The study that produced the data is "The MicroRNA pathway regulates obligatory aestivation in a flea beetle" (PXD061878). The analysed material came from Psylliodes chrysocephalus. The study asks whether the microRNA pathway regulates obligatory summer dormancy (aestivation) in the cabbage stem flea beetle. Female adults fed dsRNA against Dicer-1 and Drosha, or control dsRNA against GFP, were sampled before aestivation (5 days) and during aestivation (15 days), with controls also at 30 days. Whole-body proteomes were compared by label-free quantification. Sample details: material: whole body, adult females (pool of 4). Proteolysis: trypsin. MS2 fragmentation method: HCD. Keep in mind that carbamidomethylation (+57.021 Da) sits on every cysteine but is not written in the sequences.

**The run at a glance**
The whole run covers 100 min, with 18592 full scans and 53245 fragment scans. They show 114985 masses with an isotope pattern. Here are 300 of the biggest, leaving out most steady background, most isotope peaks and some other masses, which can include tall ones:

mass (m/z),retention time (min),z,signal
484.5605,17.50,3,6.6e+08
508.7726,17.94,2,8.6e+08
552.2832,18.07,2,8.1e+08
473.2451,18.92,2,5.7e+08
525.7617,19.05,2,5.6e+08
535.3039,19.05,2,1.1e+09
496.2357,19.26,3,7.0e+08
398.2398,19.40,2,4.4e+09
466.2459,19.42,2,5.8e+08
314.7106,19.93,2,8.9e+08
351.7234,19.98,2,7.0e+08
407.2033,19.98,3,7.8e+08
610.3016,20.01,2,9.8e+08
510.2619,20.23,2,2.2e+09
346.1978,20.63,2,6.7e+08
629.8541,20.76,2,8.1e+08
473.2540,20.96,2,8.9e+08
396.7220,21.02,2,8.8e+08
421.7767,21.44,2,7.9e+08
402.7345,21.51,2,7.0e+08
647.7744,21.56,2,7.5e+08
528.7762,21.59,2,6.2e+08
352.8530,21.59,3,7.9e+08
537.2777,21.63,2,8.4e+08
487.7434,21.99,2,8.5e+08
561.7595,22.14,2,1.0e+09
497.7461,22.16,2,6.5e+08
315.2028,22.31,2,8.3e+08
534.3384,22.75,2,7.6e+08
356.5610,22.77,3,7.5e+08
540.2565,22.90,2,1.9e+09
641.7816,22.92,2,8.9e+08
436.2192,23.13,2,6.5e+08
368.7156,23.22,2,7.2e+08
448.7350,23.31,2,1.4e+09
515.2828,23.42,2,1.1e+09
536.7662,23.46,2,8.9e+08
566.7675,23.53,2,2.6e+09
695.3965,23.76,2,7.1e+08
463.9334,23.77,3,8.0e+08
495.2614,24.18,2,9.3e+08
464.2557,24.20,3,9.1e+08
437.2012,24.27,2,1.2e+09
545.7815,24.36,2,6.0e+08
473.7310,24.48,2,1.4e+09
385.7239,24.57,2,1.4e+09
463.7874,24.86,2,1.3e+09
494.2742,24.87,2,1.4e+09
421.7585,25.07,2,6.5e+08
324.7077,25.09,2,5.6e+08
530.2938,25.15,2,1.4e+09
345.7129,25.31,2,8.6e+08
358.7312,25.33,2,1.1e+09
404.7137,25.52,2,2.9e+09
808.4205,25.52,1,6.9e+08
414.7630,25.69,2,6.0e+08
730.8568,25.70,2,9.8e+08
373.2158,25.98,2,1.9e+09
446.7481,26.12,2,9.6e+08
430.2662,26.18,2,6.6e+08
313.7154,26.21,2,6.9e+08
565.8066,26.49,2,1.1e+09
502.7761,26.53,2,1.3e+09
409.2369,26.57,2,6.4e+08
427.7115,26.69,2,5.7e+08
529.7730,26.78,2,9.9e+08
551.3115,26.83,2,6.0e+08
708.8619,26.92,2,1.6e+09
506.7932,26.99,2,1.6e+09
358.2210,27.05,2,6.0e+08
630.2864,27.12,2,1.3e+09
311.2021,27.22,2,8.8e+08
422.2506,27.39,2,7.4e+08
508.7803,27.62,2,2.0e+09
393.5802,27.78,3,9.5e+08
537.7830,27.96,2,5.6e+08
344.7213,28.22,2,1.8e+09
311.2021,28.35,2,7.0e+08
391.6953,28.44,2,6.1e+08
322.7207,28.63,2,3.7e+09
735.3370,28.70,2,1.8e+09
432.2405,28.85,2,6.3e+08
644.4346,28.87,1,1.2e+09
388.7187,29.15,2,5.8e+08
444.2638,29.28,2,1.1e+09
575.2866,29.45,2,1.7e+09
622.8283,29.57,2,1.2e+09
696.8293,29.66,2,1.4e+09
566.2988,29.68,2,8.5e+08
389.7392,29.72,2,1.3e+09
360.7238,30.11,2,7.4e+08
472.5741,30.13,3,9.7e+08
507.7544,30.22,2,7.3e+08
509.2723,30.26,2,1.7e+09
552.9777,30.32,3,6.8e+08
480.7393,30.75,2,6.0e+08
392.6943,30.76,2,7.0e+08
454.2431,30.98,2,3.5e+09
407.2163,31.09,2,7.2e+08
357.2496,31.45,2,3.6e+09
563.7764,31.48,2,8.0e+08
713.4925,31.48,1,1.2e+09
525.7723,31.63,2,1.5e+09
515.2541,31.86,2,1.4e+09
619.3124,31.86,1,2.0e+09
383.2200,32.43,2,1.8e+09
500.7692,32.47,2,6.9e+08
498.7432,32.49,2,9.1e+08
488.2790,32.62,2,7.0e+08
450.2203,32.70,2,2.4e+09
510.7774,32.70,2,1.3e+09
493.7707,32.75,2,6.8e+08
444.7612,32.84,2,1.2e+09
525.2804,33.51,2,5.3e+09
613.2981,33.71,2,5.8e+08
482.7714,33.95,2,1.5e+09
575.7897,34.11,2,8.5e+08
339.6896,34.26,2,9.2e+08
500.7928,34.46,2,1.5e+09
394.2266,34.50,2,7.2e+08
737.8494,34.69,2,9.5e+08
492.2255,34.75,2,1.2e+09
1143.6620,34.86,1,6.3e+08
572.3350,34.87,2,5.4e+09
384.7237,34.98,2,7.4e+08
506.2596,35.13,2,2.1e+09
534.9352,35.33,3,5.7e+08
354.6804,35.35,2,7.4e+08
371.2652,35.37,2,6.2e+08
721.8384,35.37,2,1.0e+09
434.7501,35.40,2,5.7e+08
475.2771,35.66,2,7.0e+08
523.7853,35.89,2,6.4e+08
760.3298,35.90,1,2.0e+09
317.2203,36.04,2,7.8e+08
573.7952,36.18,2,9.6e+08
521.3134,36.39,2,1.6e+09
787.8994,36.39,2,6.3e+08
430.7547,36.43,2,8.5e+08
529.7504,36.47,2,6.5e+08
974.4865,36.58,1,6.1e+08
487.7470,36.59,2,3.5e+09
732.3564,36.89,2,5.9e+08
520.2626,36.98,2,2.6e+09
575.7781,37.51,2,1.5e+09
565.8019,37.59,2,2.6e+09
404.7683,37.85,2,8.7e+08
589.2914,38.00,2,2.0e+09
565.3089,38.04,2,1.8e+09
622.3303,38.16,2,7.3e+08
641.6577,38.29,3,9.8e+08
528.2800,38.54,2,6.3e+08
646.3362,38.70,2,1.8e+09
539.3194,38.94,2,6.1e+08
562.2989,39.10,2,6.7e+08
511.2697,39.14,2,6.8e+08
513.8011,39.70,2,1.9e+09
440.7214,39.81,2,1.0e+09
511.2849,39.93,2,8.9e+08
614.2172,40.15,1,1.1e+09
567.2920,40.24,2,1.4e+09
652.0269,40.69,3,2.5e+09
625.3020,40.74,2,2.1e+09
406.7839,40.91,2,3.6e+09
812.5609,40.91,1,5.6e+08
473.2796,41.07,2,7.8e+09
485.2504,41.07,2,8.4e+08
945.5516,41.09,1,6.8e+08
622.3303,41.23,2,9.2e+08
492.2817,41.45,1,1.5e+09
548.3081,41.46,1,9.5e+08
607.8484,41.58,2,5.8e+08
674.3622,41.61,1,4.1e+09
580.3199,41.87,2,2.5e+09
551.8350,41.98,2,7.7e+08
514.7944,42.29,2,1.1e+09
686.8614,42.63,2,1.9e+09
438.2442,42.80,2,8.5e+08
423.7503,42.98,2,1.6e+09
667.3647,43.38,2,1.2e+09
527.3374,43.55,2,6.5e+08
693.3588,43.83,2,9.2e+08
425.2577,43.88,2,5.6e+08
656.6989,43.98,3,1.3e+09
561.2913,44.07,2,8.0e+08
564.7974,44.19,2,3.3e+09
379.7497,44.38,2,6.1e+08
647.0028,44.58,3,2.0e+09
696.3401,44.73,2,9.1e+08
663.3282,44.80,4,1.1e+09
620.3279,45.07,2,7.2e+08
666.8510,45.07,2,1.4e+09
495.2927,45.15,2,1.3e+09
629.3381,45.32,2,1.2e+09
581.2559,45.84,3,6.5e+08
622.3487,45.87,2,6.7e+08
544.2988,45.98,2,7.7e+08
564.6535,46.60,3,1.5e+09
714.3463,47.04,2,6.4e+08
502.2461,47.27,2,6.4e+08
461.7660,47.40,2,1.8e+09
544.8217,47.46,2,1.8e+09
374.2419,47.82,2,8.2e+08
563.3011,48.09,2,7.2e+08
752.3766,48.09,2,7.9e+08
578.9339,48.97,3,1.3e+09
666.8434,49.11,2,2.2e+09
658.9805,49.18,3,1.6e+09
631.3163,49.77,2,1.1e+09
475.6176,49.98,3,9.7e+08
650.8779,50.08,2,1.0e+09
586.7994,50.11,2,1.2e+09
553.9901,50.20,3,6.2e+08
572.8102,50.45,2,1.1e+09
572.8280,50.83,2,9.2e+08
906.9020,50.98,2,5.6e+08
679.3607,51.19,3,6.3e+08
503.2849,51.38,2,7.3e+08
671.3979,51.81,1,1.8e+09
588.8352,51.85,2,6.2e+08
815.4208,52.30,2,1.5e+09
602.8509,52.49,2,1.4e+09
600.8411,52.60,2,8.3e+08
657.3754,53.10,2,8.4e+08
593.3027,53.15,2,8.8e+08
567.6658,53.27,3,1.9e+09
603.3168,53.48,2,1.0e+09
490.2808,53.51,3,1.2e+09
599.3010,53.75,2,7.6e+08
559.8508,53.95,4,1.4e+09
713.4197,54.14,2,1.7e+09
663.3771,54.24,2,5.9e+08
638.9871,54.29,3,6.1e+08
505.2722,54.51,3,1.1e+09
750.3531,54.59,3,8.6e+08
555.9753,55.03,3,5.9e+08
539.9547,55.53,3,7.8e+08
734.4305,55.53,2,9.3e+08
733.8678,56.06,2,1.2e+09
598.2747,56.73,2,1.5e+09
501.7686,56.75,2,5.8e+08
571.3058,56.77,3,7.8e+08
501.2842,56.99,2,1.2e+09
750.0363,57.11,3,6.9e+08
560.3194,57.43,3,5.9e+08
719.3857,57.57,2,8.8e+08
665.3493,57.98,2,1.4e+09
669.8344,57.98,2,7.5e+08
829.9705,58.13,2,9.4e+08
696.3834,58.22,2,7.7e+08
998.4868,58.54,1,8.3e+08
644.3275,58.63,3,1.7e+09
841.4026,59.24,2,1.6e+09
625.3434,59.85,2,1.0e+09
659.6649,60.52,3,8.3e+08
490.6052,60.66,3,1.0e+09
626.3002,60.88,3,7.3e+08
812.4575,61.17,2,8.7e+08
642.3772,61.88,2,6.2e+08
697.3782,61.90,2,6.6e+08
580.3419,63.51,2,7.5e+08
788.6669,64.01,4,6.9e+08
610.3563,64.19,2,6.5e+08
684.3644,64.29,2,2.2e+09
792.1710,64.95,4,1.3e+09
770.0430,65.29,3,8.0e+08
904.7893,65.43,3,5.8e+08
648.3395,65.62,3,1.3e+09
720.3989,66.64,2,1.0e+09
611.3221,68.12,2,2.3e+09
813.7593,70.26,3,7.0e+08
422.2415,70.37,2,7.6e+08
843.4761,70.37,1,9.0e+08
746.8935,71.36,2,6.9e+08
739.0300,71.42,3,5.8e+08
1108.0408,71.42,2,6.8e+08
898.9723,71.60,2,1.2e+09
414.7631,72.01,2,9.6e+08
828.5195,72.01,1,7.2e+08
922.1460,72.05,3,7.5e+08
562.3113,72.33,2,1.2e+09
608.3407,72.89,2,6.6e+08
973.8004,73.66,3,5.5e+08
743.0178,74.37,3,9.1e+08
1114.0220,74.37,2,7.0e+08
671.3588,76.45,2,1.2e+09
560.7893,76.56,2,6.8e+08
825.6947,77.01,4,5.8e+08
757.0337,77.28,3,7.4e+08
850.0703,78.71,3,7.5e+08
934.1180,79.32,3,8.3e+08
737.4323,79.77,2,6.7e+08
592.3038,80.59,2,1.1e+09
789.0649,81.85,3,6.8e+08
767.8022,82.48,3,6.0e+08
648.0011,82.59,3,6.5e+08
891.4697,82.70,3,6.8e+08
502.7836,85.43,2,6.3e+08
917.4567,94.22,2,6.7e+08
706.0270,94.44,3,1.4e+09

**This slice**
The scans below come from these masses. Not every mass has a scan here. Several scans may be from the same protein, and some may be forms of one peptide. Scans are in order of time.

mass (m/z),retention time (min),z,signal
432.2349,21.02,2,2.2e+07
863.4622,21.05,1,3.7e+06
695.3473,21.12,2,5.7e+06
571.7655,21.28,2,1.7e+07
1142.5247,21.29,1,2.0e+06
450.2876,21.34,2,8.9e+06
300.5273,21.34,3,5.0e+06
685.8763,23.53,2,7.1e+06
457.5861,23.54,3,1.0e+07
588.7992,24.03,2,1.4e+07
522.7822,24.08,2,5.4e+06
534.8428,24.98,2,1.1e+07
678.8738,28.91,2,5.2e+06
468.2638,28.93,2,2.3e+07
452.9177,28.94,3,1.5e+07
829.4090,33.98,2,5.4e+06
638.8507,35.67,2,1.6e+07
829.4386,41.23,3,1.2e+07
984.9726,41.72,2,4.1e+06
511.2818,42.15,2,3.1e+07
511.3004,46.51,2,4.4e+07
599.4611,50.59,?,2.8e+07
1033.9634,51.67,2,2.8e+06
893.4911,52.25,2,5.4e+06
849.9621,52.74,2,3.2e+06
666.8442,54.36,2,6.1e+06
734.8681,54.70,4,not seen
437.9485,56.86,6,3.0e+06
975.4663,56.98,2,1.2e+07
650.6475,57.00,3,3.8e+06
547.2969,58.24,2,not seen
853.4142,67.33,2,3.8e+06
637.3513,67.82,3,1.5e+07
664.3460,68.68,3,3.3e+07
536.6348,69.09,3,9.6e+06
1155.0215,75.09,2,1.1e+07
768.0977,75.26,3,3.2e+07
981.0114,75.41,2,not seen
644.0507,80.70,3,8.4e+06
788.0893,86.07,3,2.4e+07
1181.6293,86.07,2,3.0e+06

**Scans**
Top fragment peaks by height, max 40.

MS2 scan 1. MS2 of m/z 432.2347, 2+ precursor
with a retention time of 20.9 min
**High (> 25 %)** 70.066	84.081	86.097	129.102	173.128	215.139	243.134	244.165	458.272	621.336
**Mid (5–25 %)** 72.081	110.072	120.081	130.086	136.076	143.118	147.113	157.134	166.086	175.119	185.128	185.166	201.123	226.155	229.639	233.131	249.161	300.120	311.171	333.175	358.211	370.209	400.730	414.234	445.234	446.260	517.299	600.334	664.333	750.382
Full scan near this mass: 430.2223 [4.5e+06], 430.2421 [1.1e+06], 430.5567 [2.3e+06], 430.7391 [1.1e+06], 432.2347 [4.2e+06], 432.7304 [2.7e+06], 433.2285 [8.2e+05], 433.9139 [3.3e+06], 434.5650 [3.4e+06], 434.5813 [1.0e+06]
Best match: IEYPVSR (fairly confident, 90%)
From: Uncharacterized protein (PSYICH_LOCUS14928, A0A9P0GMS7)
Assignments: 86.097: immonium L/I, 215.139: a2, 243.134: b2, 458.272: y4, 70.066: immonium P, 621.336: y5, 136.076: immonium Y, 72.081: immonium V, 229.639: y4++, 311.171: y5++, 175.119: y1, 750.382: y6

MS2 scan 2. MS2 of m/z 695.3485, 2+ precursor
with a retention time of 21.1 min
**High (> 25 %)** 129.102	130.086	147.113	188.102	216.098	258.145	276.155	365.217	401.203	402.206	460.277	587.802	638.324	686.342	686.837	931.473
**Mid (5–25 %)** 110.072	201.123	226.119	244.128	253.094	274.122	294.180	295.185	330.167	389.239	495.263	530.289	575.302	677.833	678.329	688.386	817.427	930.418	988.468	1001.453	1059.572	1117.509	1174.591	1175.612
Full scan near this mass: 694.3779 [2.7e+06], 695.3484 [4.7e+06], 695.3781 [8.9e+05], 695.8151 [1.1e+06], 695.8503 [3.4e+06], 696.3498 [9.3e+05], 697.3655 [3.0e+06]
Best match: NTDKNELDALEK (confident, 99%)
From: Uncharacterized protein (PSYICH_LOCUS14928, A0A9P0GMS7)
Assignments: 686.837: parent-NH3++, 129.102: y1-H2O, 147.113: y1, 931.473: y8, 276.155: y2, 216.098: b2, 686.342: parent-H2O++, 460.277: y4, 258.145: y2-H2O, 587.802: y10++, 130.086: y1-NH3, 188.102: a2, 638.324: y11++, 1174.591: y10, 817.427: y7, 530.289: y9++, 1001.453: b9, 244.128: internal DK, 575.302: y5, 930.418: b8, 688.386: y6, 389.239: y3, 1059.572: y9

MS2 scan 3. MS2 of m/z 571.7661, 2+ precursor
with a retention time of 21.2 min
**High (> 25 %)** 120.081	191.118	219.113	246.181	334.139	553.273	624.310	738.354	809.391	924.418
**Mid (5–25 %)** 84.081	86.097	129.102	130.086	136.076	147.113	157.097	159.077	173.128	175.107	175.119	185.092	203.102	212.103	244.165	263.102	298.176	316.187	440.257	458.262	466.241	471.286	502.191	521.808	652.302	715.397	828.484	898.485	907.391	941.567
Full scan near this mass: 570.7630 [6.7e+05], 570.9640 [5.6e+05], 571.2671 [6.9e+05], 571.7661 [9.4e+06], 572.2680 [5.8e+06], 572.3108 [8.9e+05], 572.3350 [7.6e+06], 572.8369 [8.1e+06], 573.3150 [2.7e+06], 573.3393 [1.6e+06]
Best match: AFDANASGYAR (confident, 99%)
From: Uncharacterized protein (PSYICH_LOCUS14928, A0A9P0GMS7)
Assignments: 191.118: a2, 924.418: y9, 120.081: immonium F, 553.273: y5, 334.139: b3, 738.354: y7, 219.113: b2, 624.310: y6, 809.391: y8, 466.241: y4, 263.102: internal FD, 175.119: y1, 907.391: y9-NH3, 159.077: internal AS, 502.191: b5-NH3, 136.076: immonium Y
Further peaks fit a co-eluting peptide: TTLLEKPDVK (2+, m/z 572.34): 147.113: y1, 203.102: b2, 246.181: y2, 316.187: b3, 458.262: y4, 715.397: y6, 828.484: y7, 898.485: b8, 941.567: y8

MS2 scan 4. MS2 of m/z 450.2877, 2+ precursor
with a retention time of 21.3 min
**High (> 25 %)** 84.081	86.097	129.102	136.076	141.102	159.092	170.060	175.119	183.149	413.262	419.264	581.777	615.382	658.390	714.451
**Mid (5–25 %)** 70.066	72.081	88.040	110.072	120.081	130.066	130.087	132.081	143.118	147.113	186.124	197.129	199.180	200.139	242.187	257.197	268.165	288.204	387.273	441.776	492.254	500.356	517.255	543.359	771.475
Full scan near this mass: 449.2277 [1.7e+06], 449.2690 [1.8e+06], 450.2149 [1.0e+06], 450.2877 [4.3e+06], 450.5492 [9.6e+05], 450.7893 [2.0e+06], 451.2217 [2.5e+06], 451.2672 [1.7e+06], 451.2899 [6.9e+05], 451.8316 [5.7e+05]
Best match: KLN[Deamidated]GVVLR (confident, 99%)
From: PCI domain-containing protein (PSYICH_LOCUS8796, A0A9P0CZE2)
Assignments: 84.081: immonium K-NH3, 86.097: immonium L/I, 175.119: y1, 658.390: y6, 72.081: immonium V, 543.359: y5, 771.475: y7, 387.273: y3, 441.776: parent-NH3++, 288.204: y2, 242.187: b2

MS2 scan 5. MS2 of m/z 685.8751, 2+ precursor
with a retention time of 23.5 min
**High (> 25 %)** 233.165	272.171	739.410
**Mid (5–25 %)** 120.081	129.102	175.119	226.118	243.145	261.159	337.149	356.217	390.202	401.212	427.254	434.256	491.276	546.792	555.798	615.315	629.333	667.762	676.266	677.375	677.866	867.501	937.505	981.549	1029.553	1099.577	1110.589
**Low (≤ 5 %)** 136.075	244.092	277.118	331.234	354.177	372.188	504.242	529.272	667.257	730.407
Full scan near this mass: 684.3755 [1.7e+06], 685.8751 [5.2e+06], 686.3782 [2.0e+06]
Best match: LFENKPLQEPR (confident, 99%)
From: Uncharacterized protein (PSYICH_LOCUS14928, A0A9P0GMS7)
Assignments: 739.410: y6, 272.171: y2, 233.165: a2, 261.159: b2, 629.333: y10++, 1110.589: y9, 243.145: internal NK, 120.081: immonium F, 981.549: y8, 555.798: y9++, 867.501: y7, 546.792: y9-H2O++, 175.119: y1, 491.276: y8++, 390.202: b3, 1099.577: b9, 401.212: y3, 434.256: y7++, 615.315: b5-NH3, 504.242: b4, 277.118: internal FE, 244.092: internal EN, 529.272: y4, 372.188: b3-H2O

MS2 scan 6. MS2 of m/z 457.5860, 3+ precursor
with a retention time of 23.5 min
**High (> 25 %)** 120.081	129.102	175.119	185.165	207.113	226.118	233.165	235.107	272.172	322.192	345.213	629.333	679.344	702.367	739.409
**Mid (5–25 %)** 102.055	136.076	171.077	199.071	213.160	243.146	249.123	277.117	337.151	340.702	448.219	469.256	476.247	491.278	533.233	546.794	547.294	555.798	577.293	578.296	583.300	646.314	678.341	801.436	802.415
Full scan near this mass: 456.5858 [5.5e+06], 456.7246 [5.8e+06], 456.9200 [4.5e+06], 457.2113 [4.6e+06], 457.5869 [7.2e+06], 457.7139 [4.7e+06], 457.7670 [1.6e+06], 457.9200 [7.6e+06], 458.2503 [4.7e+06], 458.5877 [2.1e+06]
Same neutral mass as scan 5, in a different charge state and at about the same time. The peaks in common include scan 5's y1, y2, y6, y8++, y9++ and y10++.
Best match: LFENKPLQEPR (confident, 99%)
From: Uncharacterized protein (PSYICH_LOCUS14928, A0A9P0GMS7)
Assignments: 739.409: y6, 120.081: immonium F, 233.165: a2, 175.119: y1, 272.172: y2, 629.333: y10++, 547.294: y9-H2O++ isotope, 546.794: y9-H2O++, 491.278: y8++, 555.798: y9++, 102.055: immonium E

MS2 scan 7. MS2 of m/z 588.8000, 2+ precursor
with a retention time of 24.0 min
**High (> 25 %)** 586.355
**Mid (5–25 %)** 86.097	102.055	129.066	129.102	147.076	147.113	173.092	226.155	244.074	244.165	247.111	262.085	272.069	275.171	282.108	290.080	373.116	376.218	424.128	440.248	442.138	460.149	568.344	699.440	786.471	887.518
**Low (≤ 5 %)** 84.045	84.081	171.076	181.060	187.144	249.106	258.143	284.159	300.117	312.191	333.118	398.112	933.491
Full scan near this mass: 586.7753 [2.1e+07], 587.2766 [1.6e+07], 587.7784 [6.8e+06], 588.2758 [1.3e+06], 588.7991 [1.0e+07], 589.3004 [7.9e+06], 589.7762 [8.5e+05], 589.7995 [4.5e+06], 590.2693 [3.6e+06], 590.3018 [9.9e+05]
Best match: ECTSIPLTQK (confident, 99%)
From: Uncharacterized protein (PSYICH_LOCUS14928, A0A9P0GMS7)
Assignments: 586.355: y5, 272.069: b2-H2O, 887.518: y8, 129.102: y1-H2O, 376.218: y3, 786.471: y7, 290.080: b2, 86.097: immonium L/I, 699.440: y6, 373.116: b3-H2O, 460.149: b4-H2O, 147.113: y1, 262.085: a2, 568.344: y5-H2O, 275.171: y2, 440.248: internal PLTQ, 102.055: a1, 84.081: immonium K-NH3, 258.143: y2-NH3, 312.191: internal PLT, 84.045: immonium E-H2O

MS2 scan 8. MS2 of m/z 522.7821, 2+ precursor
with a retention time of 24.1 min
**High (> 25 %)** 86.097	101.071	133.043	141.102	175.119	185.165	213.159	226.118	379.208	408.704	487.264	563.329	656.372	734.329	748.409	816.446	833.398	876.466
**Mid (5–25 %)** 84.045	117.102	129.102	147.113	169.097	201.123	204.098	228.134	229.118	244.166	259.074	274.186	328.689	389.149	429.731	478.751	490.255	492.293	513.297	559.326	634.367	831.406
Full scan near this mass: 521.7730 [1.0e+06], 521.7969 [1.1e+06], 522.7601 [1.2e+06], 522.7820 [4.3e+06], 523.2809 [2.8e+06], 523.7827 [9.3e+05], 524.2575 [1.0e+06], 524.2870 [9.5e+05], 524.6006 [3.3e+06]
Best match: APQNAAIGFR (confident, 99%)
From: PCI domain-containing protein (PSYICH_LOCUS8796, A0A9P0CZE2)
Assignments: 86.097: immonium L/I, 487.264: y9++, 748.409: y7, 101.071: immonium Q, 175.119: y1, 876.466: y8, 141.102: a2, 379.208: y3, 563.329: y5, 478.751: y9-NH3++, 169.097: b2, 634.367: y6, 492.293: y4, 84.045: immonium Q-NH3

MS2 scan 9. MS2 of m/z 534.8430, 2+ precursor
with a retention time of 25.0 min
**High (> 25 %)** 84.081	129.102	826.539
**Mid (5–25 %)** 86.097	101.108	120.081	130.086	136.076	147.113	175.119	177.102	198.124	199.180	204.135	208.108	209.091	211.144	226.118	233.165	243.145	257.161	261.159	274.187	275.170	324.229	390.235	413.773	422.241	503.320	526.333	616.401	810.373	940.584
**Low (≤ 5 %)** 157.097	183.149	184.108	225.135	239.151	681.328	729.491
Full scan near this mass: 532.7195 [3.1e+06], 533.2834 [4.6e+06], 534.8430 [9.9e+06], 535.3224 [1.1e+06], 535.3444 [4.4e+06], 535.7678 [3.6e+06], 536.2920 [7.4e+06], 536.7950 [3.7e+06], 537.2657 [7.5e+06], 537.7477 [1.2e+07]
Best match: KNPLLIGSVK (confident, 99%)
From: Uncharacterized protein (PSYICH_LOCUS14928, A0A9P0GMS7)
Assignments: 129.102: y1-H2O, 826.539: y8, 84.081: immonium K-NH3, 226.118: b2-NH3, 86.097: immonium L/I, 147.113: y1, 243.145: b2, 940.584: y9, 413.773: y8++, 390.235: y4, 616.401: y6, 503.320: y5, 130.086: y1-NH3, 526.333: parent-NH3++, 324.229: internal PLL, 101.108: a1, 211.144: internal PL, 729.491: y7, 225.135: b2-H2O, 183.149: internal PL-CO

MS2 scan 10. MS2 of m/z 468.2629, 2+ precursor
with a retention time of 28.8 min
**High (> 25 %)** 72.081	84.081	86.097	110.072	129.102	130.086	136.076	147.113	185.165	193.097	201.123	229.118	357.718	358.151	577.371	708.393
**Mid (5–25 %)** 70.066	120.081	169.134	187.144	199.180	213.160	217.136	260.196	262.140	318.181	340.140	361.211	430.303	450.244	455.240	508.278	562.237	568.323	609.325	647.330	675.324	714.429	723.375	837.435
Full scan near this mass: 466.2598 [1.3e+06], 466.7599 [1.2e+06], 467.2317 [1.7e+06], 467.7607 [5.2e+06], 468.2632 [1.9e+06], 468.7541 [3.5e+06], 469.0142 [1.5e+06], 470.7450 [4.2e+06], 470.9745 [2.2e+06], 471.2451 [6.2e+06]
Best match: GYHFGLIK selected as M+1 (fairly confident, 90%)
From: Voltage-dependent anion-selective channel protein 3 (PSYICH_LOCUS10449, A0A9P0D3W2)
Assignments: 86.097: immonium L/I, 357.718: y6++, 147.113: y1, 193.097: a2, 130.086: y1-NH3, 129.102: y1-H2O, 110.072: immonium H, 136.076: immonium Y, 84.081: immonium K-NH3, 577.371: y5, 358.151: b3, 675.324: b6, 340.140: b3-H2O, 260.196: y2, 714.429: y6, 430.303: y4, 455.240: internal HFGL, 318.181: internal FGL, 562.237: b5, 120.081: immonium F, 647.330: a6
Further peaks fit a co-eluting peptide: VEVTFVDK (2+, m/z 468.75): 229.118: b2, 262.140: y2, 361.211: y3, 508.278: y4, 609.325: y5, 708.393: y6, 837.435: y7

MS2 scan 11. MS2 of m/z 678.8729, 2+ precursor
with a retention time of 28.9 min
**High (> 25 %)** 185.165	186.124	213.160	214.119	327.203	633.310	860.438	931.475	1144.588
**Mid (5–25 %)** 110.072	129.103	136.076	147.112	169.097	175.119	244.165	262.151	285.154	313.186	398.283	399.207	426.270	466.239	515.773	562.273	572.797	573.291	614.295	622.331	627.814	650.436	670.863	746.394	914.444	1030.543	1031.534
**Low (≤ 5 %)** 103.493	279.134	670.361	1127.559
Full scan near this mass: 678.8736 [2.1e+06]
Best match: LVNVANIAYHSR (confident, 99%)
From: Uncharacterized protein (PSYICH_LOCUS14928, A0A9P0GMS7)
Assignments: 931.475: y8, 327.203: b3, 185.165: a2, 860.438: y7, 633.310: y5, 1144.588: y10, 213.160: b2, 186.124: internal VN-CO, 214.119: internal VN, 746.394: y6, 1030.543: y9, 572.797: y10++, 399.207: y3, 562.273: y4, 175.119: y1, 262.151: y2, 426.270: b4, 285.154: internal NVA, 914.444: y8-NH3, 622.331: y11++, 110.072: immonium H, 466.239: y8++, 136.076: immonium Y, 313.186: internal VNV, 515.773: y9++, 670.863: parent-NH3++ isotope, 670.361: parent-NH3++, 1127.559: y10-NH3

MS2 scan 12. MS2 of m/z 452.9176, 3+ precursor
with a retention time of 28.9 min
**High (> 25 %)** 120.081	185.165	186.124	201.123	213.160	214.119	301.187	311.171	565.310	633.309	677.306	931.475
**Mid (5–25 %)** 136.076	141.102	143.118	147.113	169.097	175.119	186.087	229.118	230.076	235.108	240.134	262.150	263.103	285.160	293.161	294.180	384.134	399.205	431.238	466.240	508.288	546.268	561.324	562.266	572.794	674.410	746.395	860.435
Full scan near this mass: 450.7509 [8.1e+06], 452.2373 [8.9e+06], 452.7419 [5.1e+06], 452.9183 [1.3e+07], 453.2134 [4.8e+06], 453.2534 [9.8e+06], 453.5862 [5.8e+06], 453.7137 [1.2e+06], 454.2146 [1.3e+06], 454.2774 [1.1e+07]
The same neutral mass as scan 11, at another charge and at about the same time. Recurring here: that scan's y3, y4, y5, y6, y7, y8, y8++ and y10++.
Best match: LVNVANIAYHSR (confident, 99%)
From: Uncharacterized protein (PSYICH_LOCUS14928, A0A9P0GMS7)
Assignments: 185.165: a2, 633.309: y5, 931.475: y8, 213.160: b2, 860.435: y7, 562.266: y4, 399.205: y3, 746.395: y6, 175.119: y1, 466.240: y8++, 262.150: y2, 572.794: y10++, 136.076: immonium Y

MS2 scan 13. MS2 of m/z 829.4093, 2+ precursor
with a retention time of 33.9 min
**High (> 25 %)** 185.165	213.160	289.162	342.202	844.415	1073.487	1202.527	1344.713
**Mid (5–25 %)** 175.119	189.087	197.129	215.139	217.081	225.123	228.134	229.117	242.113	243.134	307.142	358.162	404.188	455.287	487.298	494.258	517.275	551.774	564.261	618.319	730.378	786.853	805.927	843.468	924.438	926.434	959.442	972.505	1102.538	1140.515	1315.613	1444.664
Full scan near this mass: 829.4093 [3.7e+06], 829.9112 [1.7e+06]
Best match: IVEIENDPETIDNR selected as M+1 (confident, 99%)
From: Regucalcin (PSYICH_LOCUS5830, A0A9P0G9P1)
Assignments: 844.415: y7, 342.202: b3, 213.160: b2, 185.165: a2, 1202.527: y10, 289.162: y2, 1073.487: y9, 404.188: y3, 1315.613: y11, 215.139: internal TI, 175.119: y1, 959.442: y8, 1444.664: y12, 243.134: internal EI, 229.117: internal VE, 618.319: y5, 197.129: internal TI-H2O, 517.275: y4, 455.287: b4, 225.123: internal EI-H2O

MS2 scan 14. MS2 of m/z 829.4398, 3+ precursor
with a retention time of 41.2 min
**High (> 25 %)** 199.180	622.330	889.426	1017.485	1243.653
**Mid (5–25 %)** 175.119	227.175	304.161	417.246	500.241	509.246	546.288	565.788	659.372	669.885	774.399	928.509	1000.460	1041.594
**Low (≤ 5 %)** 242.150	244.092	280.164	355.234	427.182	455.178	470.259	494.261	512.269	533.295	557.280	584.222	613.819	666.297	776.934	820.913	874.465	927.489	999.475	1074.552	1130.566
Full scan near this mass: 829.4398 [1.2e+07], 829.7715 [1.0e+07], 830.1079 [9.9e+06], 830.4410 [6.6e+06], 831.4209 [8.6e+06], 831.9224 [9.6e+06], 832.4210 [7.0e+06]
Best match: no reliable match

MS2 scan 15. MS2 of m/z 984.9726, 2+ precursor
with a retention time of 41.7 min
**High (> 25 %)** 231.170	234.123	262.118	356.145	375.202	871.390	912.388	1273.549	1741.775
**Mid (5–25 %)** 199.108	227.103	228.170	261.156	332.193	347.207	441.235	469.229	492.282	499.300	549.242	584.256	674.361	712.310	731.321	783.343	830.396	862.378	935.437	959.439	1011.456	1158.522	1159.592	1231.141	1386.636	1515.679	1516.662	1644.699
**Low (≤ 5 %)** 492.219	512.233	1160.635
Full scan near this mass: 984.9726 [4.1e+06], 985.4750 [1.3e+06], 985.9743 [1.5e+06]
Best match: VKPEEIDFVEAYGCANK (confident, 99%)
From: Uncharacterized protein (PSYICH_LOCUS14928, A0A9P0GMS7)
Assignments: 871.390: y15++, 1741.775: y15, 356.145: internal PEE, 1273.549: y11, 912.388: y8, 1158.522: y10, 1011.456: y9, 549.242: y5, 227.103: internal PE, 584.256: internal PEEID, 783.343: y7, 712.310: y6, 935.437: y16++, 469.229: internal PEEI, 1515.679: y13, 261.156: y2, 228.170: b2, 1386.636: y12, 731.321: internal PEEIDF, 862.378: y15-H2O++, 199.108: internal PE-CO, 332.193: y3, 492.219: y4

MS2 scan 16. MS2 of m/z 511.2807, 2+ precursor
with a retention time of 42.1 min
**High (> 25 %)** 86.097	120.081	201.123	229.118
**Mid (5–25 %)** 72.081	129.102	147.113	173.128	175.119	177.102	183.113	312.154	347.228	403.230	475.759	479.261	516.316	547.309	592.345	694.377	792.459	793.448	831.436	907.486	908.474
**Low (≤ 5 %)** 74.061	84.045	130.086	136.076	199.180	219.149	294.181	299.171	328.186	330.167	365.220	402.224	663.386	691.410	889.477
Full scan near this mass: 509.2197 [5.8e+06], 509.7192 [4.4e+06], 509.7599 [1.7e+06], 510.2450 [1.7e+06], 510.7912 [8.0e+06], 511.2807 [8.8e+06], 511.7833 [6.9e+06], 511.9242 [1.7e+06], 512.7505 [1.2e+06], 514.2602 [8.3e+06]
Best match: IDVFAESIK (confident, 99%)
From: Uncharacterized protein (PSYICH_LOCUS14928, A0A9P0GMS7)
Assignments: 86.097: immonium L/I, 229.118: b2, 201.123: a2, 120.081: immonium F, 694.377: y6, 793.448: y7, 72.081: immonium V, 908.474: y8, 547.309: y5, 147.113: y1, 347.228: y3, 129.102: y1-H2O, 328.186: b3, 84.045: immonium E-H2O, 130.086: y1-NH3
Further peaks fit a co-eluting peptide: LDTVINAFK (2+, m/z 510.79): 294.181: y2, 330.167: b3, 365.220: y3, 479.261: y4, 592.345: y5, 691.410: y6, 792.459: y7, 907.486: y8

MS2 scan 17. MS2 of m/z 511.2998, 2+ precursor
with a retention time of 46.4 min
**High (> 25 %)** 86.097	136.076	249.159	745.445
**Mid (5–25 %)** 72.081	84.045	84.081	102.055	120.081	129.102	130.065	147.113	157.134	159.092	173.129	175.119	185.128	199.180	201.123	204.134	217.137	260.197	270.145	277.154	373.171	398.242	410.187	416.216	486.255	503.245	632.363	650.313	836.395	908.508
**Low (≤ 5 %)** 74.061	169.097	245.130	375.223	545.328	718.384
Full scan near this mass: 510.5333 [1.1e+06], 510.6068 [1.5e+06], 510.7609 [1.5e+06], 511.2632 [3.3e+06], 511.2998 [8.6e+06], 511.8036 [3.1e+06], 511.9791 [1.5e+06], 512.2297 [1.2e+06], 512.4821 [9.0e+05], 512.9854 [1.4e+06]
Best match: IYLSGIDIK (confident, 99%)
From: Uncharacterized protein (PSYICH_LOCUS14928, A0A9P0GMS7)
Assignments: 86.097: immonium L/I, 249.159: a2, 136.076: immonium Y, 745.445: y7, 129.102: y1-H2O, 277.154: b2, 632.363: y6, 260.197: y2, 908.508: y8, 147.113: y1, 84.081: immonium K-NH3, 373.171: internal SGID, 201.123: internal LS, 173.129: internal LS-CO, 375.223: y3, 545.328: y5

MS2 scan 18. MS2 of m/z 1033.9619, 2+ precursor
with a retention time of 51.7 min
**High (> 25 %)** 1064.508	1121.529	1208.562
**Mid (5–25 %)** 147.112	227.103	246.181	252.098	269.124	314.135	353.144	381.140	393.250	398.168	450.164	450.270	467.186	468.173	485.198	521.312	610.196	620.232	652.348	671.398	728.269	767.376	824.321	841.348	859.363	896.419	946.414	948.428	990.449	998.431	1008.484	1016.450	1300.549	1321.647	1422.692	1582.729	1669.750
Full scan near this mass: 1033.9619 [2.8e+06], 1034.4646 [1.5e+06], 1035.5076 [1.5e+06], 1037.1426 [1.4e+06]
Best match: NGPESCTISGPAEDMAGFVK (confident, 99%)
From: Uncharacterized protein (PSYICH_LOCUS14928, A0A9P0GMS7)
Assignments: 1208.562: y12, 1121.529: y11, 1064.508: y10, 1321.647: y13, 1422.692: y14, 1582.729: y15, 450.270: y4, 1669.750: y16, 948.428: y18++, 652.348: y6, 227.103: internal PE, 521.312: y5, 767.376: y7, 468.173: b5-NH3, 381.140: b4-NH3, 841.348: b8-H2O, 398.168: b4, 314.135: internal PES, 269.124: b3, 246.181: y2, 147.112: y1, 728.269: b7-H2O, 485.198: b5, 393.250: y3, 252.098: b3-NH3, 896.419: y8, 859.363: b8, 1300.549: b13, 467.186: b5-H2O

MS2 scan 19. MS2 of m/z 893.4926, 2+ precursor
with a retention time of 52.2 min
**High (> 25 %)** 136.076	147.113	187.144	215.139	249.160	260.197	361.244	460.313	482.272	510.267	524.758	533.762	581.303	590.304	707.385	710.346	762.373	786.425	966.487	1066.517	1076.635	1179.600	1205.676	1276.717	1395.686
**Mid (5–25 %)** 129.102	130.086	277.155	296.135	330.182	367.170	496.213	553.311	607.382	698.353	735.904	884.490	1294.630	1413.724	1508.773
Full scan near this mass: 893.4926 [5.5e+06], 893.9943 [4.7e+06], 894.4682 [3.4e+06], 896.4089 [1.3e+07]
Best match: TITGHAEPTSALFSIIK (confident, 99%)
From: Uncharacterized protein (PSYICH_LOCUS14928, A0A9P0GMS7)
Assignments: 1076.635: y10, 710.346: b7, 1276.717: y12, 786.425: y15++, 260.197: y2, 581.303: b6, 707.385: y13++, 1205.676: y11, 147.113: y1, 482.272: a5, 1179.600: b12, 187.144: a2, 510.267: b5, 1395.686: b14-H2O, 460.313: y4, 1066.517: b11, 533.762: b11++, 590.304: b12++, 524.758: b11-H2O++, 215.139: b2, 129.102: y1-H2O, 884.490: parent-H2O++, 698.353: b14-H2O++, 735.904: y14++, 296.135: internal TGH, 130.086: y1-NH3, 1508.773: b15-H2O, 607.382: y5, 553.311: a6, 367.170: internal TGHA

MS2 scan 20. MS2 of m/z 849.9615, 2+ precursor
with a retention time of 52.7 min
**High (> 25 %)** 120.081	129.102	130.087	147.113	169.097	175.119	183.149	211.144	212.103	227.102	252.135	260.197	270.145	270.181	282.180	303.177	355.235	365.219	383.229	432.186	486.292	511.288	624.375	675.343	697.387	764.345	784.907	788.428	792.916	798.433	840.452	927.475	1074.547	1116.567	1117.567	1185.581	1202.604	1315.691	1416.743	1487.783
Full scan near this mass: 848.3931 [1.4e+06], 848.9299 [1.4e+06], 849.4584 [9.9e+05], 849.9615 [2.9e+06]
Best match: IPATLQFETPNPEIK selected as M+1 (confident, 99%)
From: Uncharacterized protein (PSYICH_LOCUS14928, A0A9P0GMS7)
Assignments: 486.292: y4, 697.387: y6, 1074.547: y9, 383.229: b4, 792.916: y14++, 270.145: internal PAT, 365.219: b4-H2O, 1202.604: y10, 211.144: b2, 260.197: y2, 927.475: y8, 798.433: y7, 1185.581: y10-NH3, 511.288: internal PATLQ, 147.113: y1, 252.135: internal PAT-H2O, 129.102: y1-H2O, 183.149: a2, 282.180: b3, 1315.691: y11, 227.102: internal PE, 169.097: internal PA, 624.375: b6, 212.103: internal PN, 1416.743: y12, 1487.783: y13, 130.087: y1-NH3, 355.235: a4, 120.081: immonium F, 840.452: parent-H2O++

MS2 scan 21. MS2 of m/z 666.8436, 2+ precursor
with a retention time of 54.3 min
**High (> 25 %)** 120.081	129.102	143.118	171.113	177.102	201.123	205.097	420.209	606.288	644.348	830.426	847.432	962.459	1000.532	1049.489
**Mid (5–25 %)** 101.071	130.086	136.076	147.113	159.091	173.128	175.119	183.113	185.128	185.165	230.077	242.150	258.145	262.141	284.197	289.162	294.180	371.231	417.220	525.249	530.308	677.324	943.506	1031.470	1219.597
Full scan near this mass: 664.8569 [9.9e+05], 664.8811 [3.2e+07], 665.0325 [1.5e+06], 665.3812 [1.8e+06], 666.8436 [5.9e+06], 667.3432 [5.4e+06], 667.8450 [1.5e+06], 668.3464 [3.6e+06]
Best match: LGISN[Deamidated]GLAWSADK (confident, 99%)
From: Regucalcin (PSYICH_LOCUS5830, A0A9P0G9P1)
Assignments: 1049.489: y10, 962.459: y9, 171.113: b2, 420.209: y4, 201.123: internal IS, 143.118: a2, 606.288: y5, 847.432: y8, 129.102: y1-H2O, 677.324: y6, 147.113: y1, 159.091: immonium W, 284.197: b3, 173.128: internal IS-CO, 1219.597: y12, 258.145: internal GIS, 525.249: y10++, 183.113: internal IS-H2O, 371.231: b4, 242.150: internal GLA, 262.141: y2, 185.128: internal LA, 130.086: y1-NH3

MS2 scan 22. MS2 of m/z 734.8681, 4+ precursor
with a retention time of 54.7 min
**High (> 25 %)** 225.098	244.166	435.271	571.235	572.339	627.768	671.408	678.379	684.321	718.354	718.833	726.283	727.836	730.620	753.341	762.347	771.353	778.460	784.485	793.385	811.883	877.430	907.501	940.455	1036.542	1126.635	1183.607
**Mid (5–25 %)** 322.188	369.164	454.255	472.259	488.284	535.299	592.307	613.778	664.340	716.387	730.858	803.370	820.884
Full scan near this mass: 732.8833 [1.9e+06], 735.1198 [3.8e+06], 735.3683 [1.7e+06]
Best match: HSSAEYHTNNLLSSVLFEEGINHIPK (fairly confident, 90%)
From: Uncharacterized protein (PSYICH_LOCUS14928, A0A9P0GMS7)
Assignments: 244.166: y2, 762.347: b14-H2O++, 811.883: b15-H2O++, 684.321: b12++, 571.235: b10++, 771.353: b14++, 778.460: y7, 1036.542: y9, 1183.607: y10, 718.833: b13-H2O++, 907.501: y8, 877.430: b16++, 730.620: parent-NH3++++, 225.098: b2, 727.836: b13++, 820.884: b15++, 592.307: y10++, 454.255: y8++

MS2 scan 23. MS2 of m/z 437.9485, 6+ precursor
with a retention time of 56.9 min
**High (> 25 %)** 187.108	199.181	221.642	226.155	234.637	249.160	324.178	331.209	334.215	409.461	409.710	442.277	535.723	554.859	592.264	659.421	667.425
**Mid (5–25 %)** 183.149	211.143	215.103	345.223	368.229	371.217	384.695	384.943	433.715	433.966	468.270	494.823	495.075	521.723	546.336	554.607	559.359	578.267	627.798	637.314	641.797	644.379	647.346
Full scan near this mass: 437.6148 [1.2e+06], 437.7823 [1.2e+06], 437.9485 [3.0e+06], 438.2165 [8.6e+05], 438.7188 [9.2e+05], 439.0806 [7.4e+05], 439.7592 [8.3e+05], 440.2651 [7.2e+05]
Best match: YIKPAAPLLLKYLKQVIPKPVAR selected as M+3 (tentative, 60%)
From: Uncharacterized protein (PSYICH_LOCUS14928, A0A9P0GMS7), if the peptide is right
Assignments: 442.277: y4, 667.425: y6, 221.642: y4++, 659.421: y17+++, 334.215: y6++, 249.160: a2, 345.223: y3, 644.379: b6, 371.217: b7++, 368.229: internal KPAA

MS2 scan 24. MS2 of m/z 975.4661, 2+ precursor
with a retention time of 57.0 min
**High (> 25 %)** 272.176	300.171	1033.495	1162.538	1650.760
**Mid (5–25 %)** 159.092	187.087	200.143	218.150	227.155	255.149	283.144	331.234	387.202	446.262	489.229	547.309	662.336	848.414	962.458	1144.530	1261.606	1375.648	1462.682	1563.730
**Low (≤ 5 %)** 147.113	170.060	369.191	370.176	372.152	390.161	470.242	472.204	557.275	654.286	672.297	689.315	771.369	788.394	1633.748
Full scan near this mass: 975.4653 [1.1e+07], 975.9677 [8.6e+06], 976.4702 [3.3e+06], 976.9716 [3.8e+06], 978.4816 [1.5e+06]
Best match: WISTSNVEANWDTDLAK (confident, 99%)
From: Uncharacterized protein (PSYICH_LOCUS14928, A0A9P0GMS7)
Assignments: 272.176: a2, 1650.760: y15, 1162.538: y10, 300.171: b2, 1033.495: y9, 159.092: immonium W, 962.458: y8, 1462.682: y13, 1261.606: y11, 547.309: y5, 1375.648: y12, 662.336: y6, 848.414: y7, 1563.730: y14, 387.202: b3, 218.150: y2, 331.234: y3, 1144.530: y10-H2O, 446.262: y4, 147.113: y1, 788.394: b7, 672.297: b6-NH3, 1633.748: y15-NH3, 390.161: internal STSN, 470.242: b4-H2O, 771.369: b7-NH3, 557.275: b5-H2O, 369.191: b3-H2O

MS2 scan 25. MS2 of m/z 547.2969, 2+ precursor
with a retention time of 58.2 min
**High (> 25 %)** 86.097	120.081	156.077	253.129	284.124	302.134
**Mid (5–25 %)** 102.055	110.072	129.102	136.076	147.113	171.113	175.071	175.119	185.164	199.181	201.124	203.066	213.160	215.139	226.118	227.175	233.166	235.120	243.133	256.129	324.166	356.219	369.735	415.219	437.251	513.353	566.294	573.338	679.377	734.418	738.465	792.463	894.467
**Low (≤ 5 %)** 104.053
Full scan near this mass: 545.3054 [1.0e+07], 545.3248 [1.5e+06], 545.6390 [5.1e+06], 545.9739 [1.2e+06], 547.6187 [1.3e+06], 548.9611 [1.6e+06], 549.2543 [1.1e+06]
Best match: DSVLIEIAPH (confident, 99%)
From: Uncharacterized protein (PSYICH_LOCUS14928, A0A9P0GMS7)
Assignments: 253.129: y2, 284.124: b3-H2O, 86.097: immonium L/I, 302.134: b3, 156.077: y1, 235.120: y2-H2O, 679.377: y6, 324.166: y3, 566.294: y5, 203.066: b2, 199.181: internal LI-CO, 415.219: b4, 792.463: y7, 437.251: y4, 102.055: immonium E, 356.219: internal LIE, 110.072: immonium H, 243.133: internal IE, 227.175: internal LI, 175.071: a2, 185.164: internal VL-CO, 215.139: internal IE-CO, 213.160: internal VL

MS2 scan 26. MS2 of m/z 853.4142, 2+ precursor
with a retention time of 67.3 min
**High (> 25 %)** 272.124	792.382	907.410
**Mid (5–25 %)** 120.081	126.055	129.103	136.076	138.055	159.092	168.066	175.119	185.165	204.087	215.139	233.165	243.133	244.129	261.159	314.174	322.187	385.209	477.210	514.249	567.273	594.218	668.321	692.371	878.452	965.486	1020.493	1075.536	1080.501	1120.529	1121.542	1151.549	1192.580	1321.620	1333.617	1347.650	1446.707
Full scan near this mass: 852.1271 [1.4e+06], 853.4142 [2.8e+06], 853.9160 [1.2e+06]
Best match: DGVIEATLDPQGGFMR (confident, 99%)
From: PCI domain-containing protein (PSYICH_LOCUS8796, A0A9P0CZE2)
Assignments: 792.382: y7, 272.124: b3, 907.410: y8, 1121.542: y10, 1192.580: y11, 1321.620: y12, 1020.493: y9, 120.081: immonium F, 243.133: internal IE, 175.119: y1, 244.129: a3, 385.209: b4, 514.249: b5, 215.139: internal TL, 567.273: y5, 314.174: internal IEA, 668.321: b7-H2O

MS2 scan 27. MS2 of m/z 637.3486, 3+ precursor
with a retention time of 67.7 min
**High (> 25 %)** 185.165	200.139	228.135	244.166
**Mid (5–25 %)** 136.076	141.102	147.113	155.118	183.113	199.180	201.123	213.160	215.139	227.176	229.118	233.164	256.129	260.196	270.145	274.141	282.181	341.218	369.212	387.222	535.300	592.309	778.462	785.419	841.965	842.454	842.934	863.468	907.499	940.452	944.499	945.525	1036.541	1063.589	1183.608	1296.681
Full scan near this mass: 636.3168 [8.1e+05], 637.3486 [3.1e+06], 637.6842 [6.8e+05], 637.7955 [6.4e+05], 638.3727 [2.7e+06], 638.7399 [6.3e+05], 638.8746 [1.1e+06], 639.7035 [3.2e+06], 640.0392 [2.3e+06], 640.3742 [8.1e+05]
Relative to scan 22, this peptide measures about 1026.42 Da lighter. Shared peaks include that scan's y2, y7, y8, y9, y10 and y10++.
Best match: NLLSSVLFEEGINHIPK (confident, 99%)
From: Uncharacterized protein (PSYICH_LOCUS14928, A0A9P0GMS7)
Assignments: 200.139: a2, 244.166: y2, 185.165: internal VL-CO, 228.135: b2, 213.160: internal VL, 341.218: b3, 199.180: internal LL-CO, 1183.608: y10, 183.113: internal LS-H2O, 785.419: y14++, 201.123: internal LS, 256.129: internal SSV-H2O, 1036.541: y9, 147.113: y1, 778.462: y7, 907.499: y8, 274.141: internal SSV, 841.965: y15++, 227.176: internal LL, 387.222: internal LSSV, 592.309: y10++

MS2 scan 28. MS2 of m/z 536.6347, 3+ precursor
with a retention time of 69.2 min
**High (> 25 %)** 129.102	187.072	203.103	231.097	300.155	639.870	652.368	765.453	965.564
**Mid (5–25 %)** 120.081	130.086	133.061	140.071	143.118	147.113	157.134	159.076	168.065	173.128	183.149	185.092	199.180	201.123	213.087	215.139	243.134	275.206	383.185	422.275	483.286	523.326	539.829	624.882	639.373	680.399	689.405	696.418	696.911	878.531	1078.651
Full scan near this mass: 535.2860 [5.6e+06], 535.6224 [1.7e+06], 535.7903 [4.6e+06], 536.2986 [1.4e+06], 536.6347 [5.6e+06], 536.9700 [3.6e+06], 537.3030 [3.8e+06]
Best match: TEEGILSILETFKK (confident, 99%)
From: Uncharacterized protein (PSYICH_LOCUS14928, A0A9P0GMS7)
Assignments: 203.103: a2, 231.097: b2, 765.453: y6, 965.564: y8, 300.155: internal EGI, 129.102: y1-H2O, 652.368: y5, 187.072: internal EG, 120.081: immonium F, 1078.651: y9, 523.326: y4, 878.531: y7, 539.829: y9++, 689.405: y12++, 159.076: internal EG-CO, 147.113: y1, 275.206: y2, 201.123: internal LS, 213.087: b2-H2O, 680.399: y12-H2O++, 173.128: internal LS-CO, 624.882: y11++, 483.286: y8++, 243.134: internal LE, 422.275: y3, 215.139: internal LE-CO, 130.086: y1-NH3

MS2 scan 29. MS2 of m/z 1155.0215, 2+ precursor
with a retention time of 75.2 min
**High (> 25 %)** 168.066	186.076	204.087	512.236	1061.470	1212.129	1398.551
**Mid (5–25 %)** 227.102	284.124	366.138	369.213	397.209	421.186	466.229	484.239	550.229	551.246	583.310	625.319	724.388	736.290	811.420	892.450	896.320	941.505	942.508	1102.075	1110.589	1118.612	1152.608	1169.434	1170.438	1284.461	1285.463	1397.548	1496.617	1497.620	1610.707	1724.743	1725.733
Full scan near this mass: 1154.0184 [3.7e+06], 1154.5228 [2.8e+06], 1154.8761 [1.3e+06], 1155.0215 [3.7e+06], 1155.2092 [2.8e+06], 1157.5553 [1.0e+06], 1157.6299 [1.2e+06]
Best match: not identified

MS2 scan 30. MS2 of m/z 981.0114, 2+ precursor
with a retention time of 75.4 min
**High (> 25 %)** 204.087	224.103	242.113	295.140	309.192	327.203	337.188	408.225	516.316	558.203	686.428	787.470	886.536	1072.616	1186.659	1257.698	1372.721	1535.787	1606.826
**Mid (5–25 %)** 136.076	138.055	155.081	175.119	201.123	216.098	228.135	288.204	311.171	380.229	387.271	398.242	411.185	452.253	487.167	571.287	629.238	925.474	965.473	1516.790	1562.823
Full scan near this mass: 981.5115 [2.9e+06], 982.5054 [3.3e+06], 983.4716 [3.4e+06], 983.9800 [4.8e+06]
Best match: GPSIAYDANWVTGIEVLR (confident, 99%)
From: Uncharacterized protein (PSYICH_LOCUS14928, A0A9P0GMS7)
Assignments: 1535.787: y13, 1606.826: y14, 1372.721: y12, 787.470: y7, 886.536: y8, 1257.698: y11, 242.113: b3, 1186.659: y10, 1072.616: y9, 408.225: b5-H2O, 686.428: y6, 224.103: b3-H2O, 516.316: y4, 337.188: b4-H2O, 175.119: y1, 136.076: immonium Y, 571.287: b6-H2O, 288.204: y2, 155.081: b2, 201.123: internal SI, 387.271: y3

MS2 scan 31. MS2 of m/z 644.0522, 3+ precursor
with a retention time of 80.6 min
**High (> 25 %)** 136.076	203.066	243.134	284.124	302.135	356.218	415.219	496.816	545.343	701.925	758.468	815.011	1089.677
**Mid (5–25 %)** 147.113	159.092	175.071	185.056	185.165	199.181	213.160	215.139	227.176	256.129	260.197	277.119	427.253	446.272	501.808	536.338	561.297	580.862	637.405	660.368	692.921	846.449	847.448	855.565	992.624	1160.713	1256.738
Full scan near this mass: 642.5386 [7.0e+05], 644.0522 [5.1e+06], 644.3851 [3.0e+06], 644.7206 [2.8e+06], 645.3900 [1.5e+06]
Relative to scan 25, the neutral mass is about 836.56 Da heavier. Shared peaks include that scan's b2, b3 and b4. Moved by the same mass: scan 25's y1 to 992.624 (y9 here), y2 to 1089.677 (y10 here), y3 to 1160.713 (y11 here).
Best match: DSVLIEIAPHGLLQAILK (confident, 99%)
From: Uncharacterized protein (PSYICH_LOCUS14928, A0A9P0GMS7)
Assignments: 284.124: b3-H2O, 302.135: b3, 758.468: y14++, 545.343: y10++, 1089.677: y10, 701.925: y13++, 356.218: internal LIE, 496.816: y9++, 243.134: internal IE, 415.219: b4, 815.011: y15++, 203.066: b2, 260.197: y2, 580.862: y11++, 637.405: y12++, 855.565: y8, 692.921: y13-H2O++, 175.071: a2, 199.181: internal LI-CO, 147.113: y1, 227.176: internal LI, 185.165: internal VL-CO, 1160.713: y11, 215.139: internal IE-CO, 427.253: internal IEIA, 213.160: internal VL, 992.624: y9, 185.056: b2-H2O

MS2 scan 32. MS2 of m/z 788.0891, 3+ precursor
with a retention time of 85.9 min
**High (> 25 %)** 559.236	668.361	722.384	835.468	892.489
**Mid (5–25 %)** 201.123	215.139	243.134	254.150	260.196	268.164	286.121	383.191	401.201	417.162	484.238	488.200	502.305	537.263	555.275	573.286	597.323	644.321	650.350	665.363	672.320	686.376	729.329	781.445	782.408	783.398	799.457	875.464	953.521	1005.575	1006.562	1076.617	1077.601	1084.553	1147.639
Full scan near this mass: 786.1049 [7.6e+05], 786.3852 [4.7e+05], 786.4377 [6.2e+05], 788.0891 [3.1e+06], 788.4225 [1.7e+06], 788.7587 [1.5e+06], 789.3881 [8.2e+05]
Best match: ASIEATLIPGMMAAIGLGYNQIK (confident, 99%)
From: Uncharacterized protein (PSYICH_LOCUS14928, A0A9P0GMS7)
Assignments: 892.489: y8, 722.384: y6, 559.236: internal PGMMAA, 668.361: b7-H2O, 835.468: y7, 1005.575: y9, 665.363: y5, 782.408: y15++, 488.200: internal PGMMA, 686.376: b7, 781.445: b8-H2O, 799.457: b8, 1076.617: y10, 254.150: b3-H2O, 286.121: internal PGM, 555.275: b6-H2O, 502.305: y4, 417.162: internal PGMM, 1147.639: y11, 215.139: internal TL, 875.464: y8-NH3, 401.201: b4, 1084.553: b11, 573.286: b6, 243.134: internal IE, 383.191: b4-H2O, 260.196: y2, 268.164: internal IPG, 201.123: internal SI, 953.521: b10

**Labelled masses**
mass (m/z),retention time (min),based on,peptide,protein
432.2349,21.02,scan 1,IEYPVSR,Uncharacterized protein (A0A9P0GMS7)
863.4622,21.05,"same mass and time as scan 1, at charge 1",IEYPVSR,Uncharacterized protein (A0A9P0GMS7)
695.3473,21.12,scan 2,NTDKNELDALEK,Uncharacterized protein (A0A9P0GMS7)
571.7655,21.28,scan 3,AFDANASGYAR,Uncharacterized protein (A0A9P0GMS7)
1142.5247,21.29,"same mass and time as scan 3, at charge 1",AFDANASGYAR,Uncharacterized protein (A0A9P0GMS7)
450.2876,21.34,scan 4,KLN[Deamidated]GVVLR,PCI domain-containing protein (A0A9P0CZE2)
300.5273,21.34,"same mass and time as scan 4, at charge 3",KLN[Deamidated]GVVLR,PCI domain-containing protein (A0A9P0CZE2)
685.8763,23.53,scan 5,LFENKPLQEPR,Uncharacterized protein (A0A9P0GMS7)
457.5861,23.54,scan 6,LFENKPLQEPR,Uncharacterized protein (A0A9P0GMS7)
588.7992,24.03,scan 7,ECTSIPLTQK,Uncharacterized protein (A0A9P0GMS7)
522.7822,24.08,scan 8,APQNAAIGFR,PCI domain-containing protein (A0A9P0CZE2)
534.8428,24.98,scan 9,KNPLLIGSVK,Uncharacterized protein (A0A9P0GMS7)
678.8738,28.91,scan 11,LVNVANIAYHSR,Uncharacterized protein (A0A9P0GMS7)
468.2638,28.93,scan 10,GYHFGLIK selected as M+1,Voltage-dependent anion-selective channel protein 3 (A0A9P0D3W2)
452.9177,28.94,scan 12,LVNVANIAYHSR,Uncharacterized protein (A0A9P0GMS7)
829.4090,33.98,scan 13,IVEIENDPETIDNR selected as M+1,Regucalcin (A0A9P0G9P1)
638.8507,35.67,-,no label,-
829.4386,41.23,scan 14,no label,-
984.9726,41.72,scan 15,VKPEEIDFVEAYGCANK,Uncharacterized protein (A0A9P0GMS7)
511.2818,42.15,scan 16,IDVFAESIK,Uncharacterized protein (A0A9P0GMS7)
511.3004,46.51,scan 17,IYLSGIDIK,Uncharacterized protein (A0A9P0GMS7)
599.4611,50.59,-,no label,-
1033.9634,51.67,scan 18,NGPESCTISGPAEDMAGFVK,Uncharacterized protein (A0A9P0GMS7)
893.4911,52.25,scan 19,TITGHAEPTSALFSIIK,Uncharacterized protein (A0A9P0GMS7)
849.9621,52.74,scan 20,IPATLQFETPNPEIK selected as M+1,Uncharacterized protein (A0A9P0GMS7)
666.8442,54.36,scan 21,LGISN[Deamidated]GLAWSADK,Regucalcin (A0A9P0G9P1)
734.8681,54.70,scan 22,HSSAEYHTNNLLSSVLFEEGINHIPK,Uncharacterized protein (A0A9P0GMS7)
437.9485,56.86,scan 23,YIKPAAPLLLKYLKQVIPKPVAR selected as M+3 (uncertain),"Uncharacterized protein (A0A9P0GMS7), if the peptide is right"
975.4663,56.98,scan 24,WISTSNVEANWDTDLAK,Uncharacterized protein (A0A9P0GMS7)
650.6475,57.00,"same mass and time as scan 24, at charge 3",WISTSNVEANWDTDLAK,Uncharacterized protein (A0A9P0GMS7)
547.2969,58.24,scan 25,DSVLIEIAPH,Uncharacterized protein (A0A9P0GMS7)
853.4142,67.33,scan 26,DGVIEATLDPQGGFMR,PCI domain-containing protein (A0A9P0CZE2)
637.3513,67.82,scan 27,NLLSSVLFEEGINHIPK,Uncharacterized protein (A0A9P0GMS7)
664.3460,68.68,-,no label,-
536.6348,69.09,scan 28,TEEGILSILETFKK,Uncharacterized protein (A0A9P0GMS7)
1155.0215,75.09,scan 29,no label,-
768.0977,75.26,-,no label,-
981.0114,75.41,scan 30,GPSIAYDANWVTGIEVLR,Uncharacterized protein (A0A9P0GMS7)
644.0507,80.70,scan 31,DSVLIEIAPHGLLQAILK,Uncharacterized protein (A0A9P0GMS7)
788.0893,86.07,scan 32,ASIEATLIPGMMAAIGLGYNQIK,Uncharacterized protein (A0A9P0GMS7)
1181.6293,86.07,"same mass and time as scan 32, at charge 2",ASIEATLIPGMMAAIGLGYNQIK,Uncharacterized protein (A0A9P0GMS7)

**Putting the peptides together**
- Scans 1, 2, 3, 5, 6, 7, 9, 11, 12, 15, 16, 17, 18, 19, 20, 22, 24, 25, 27, 28, 30, 31 and 32: 21 peptides of Uncharacterized protein (PSYICH_LOCUS14928, A0A9P0GMS7). These scans cover residues 30-40, 149-166, 211-221, 279-307, 314-340, 350-364, 425-438, 508-516, 604-626, 639-658, 669-680, 707-767, 772-781, 797-805 and 813-819 of its 2132 residues. Scan 23 may belong here too.
- Scans 4, 8 and 26: 3 peptides of PCI domain-containing protein (PSYICH_LOCUS8796, A0A9P0CZE2). These scans cover residues 68-75, 272-281 and 400-415 of its 490 residues.
- Scans 13 and 21: 2 peptides of Regucalcin (PSYICH_LOCUS5830, A0A9P0G9P1). These scans cover residues 123-136 and 184-196 of its 336 residues.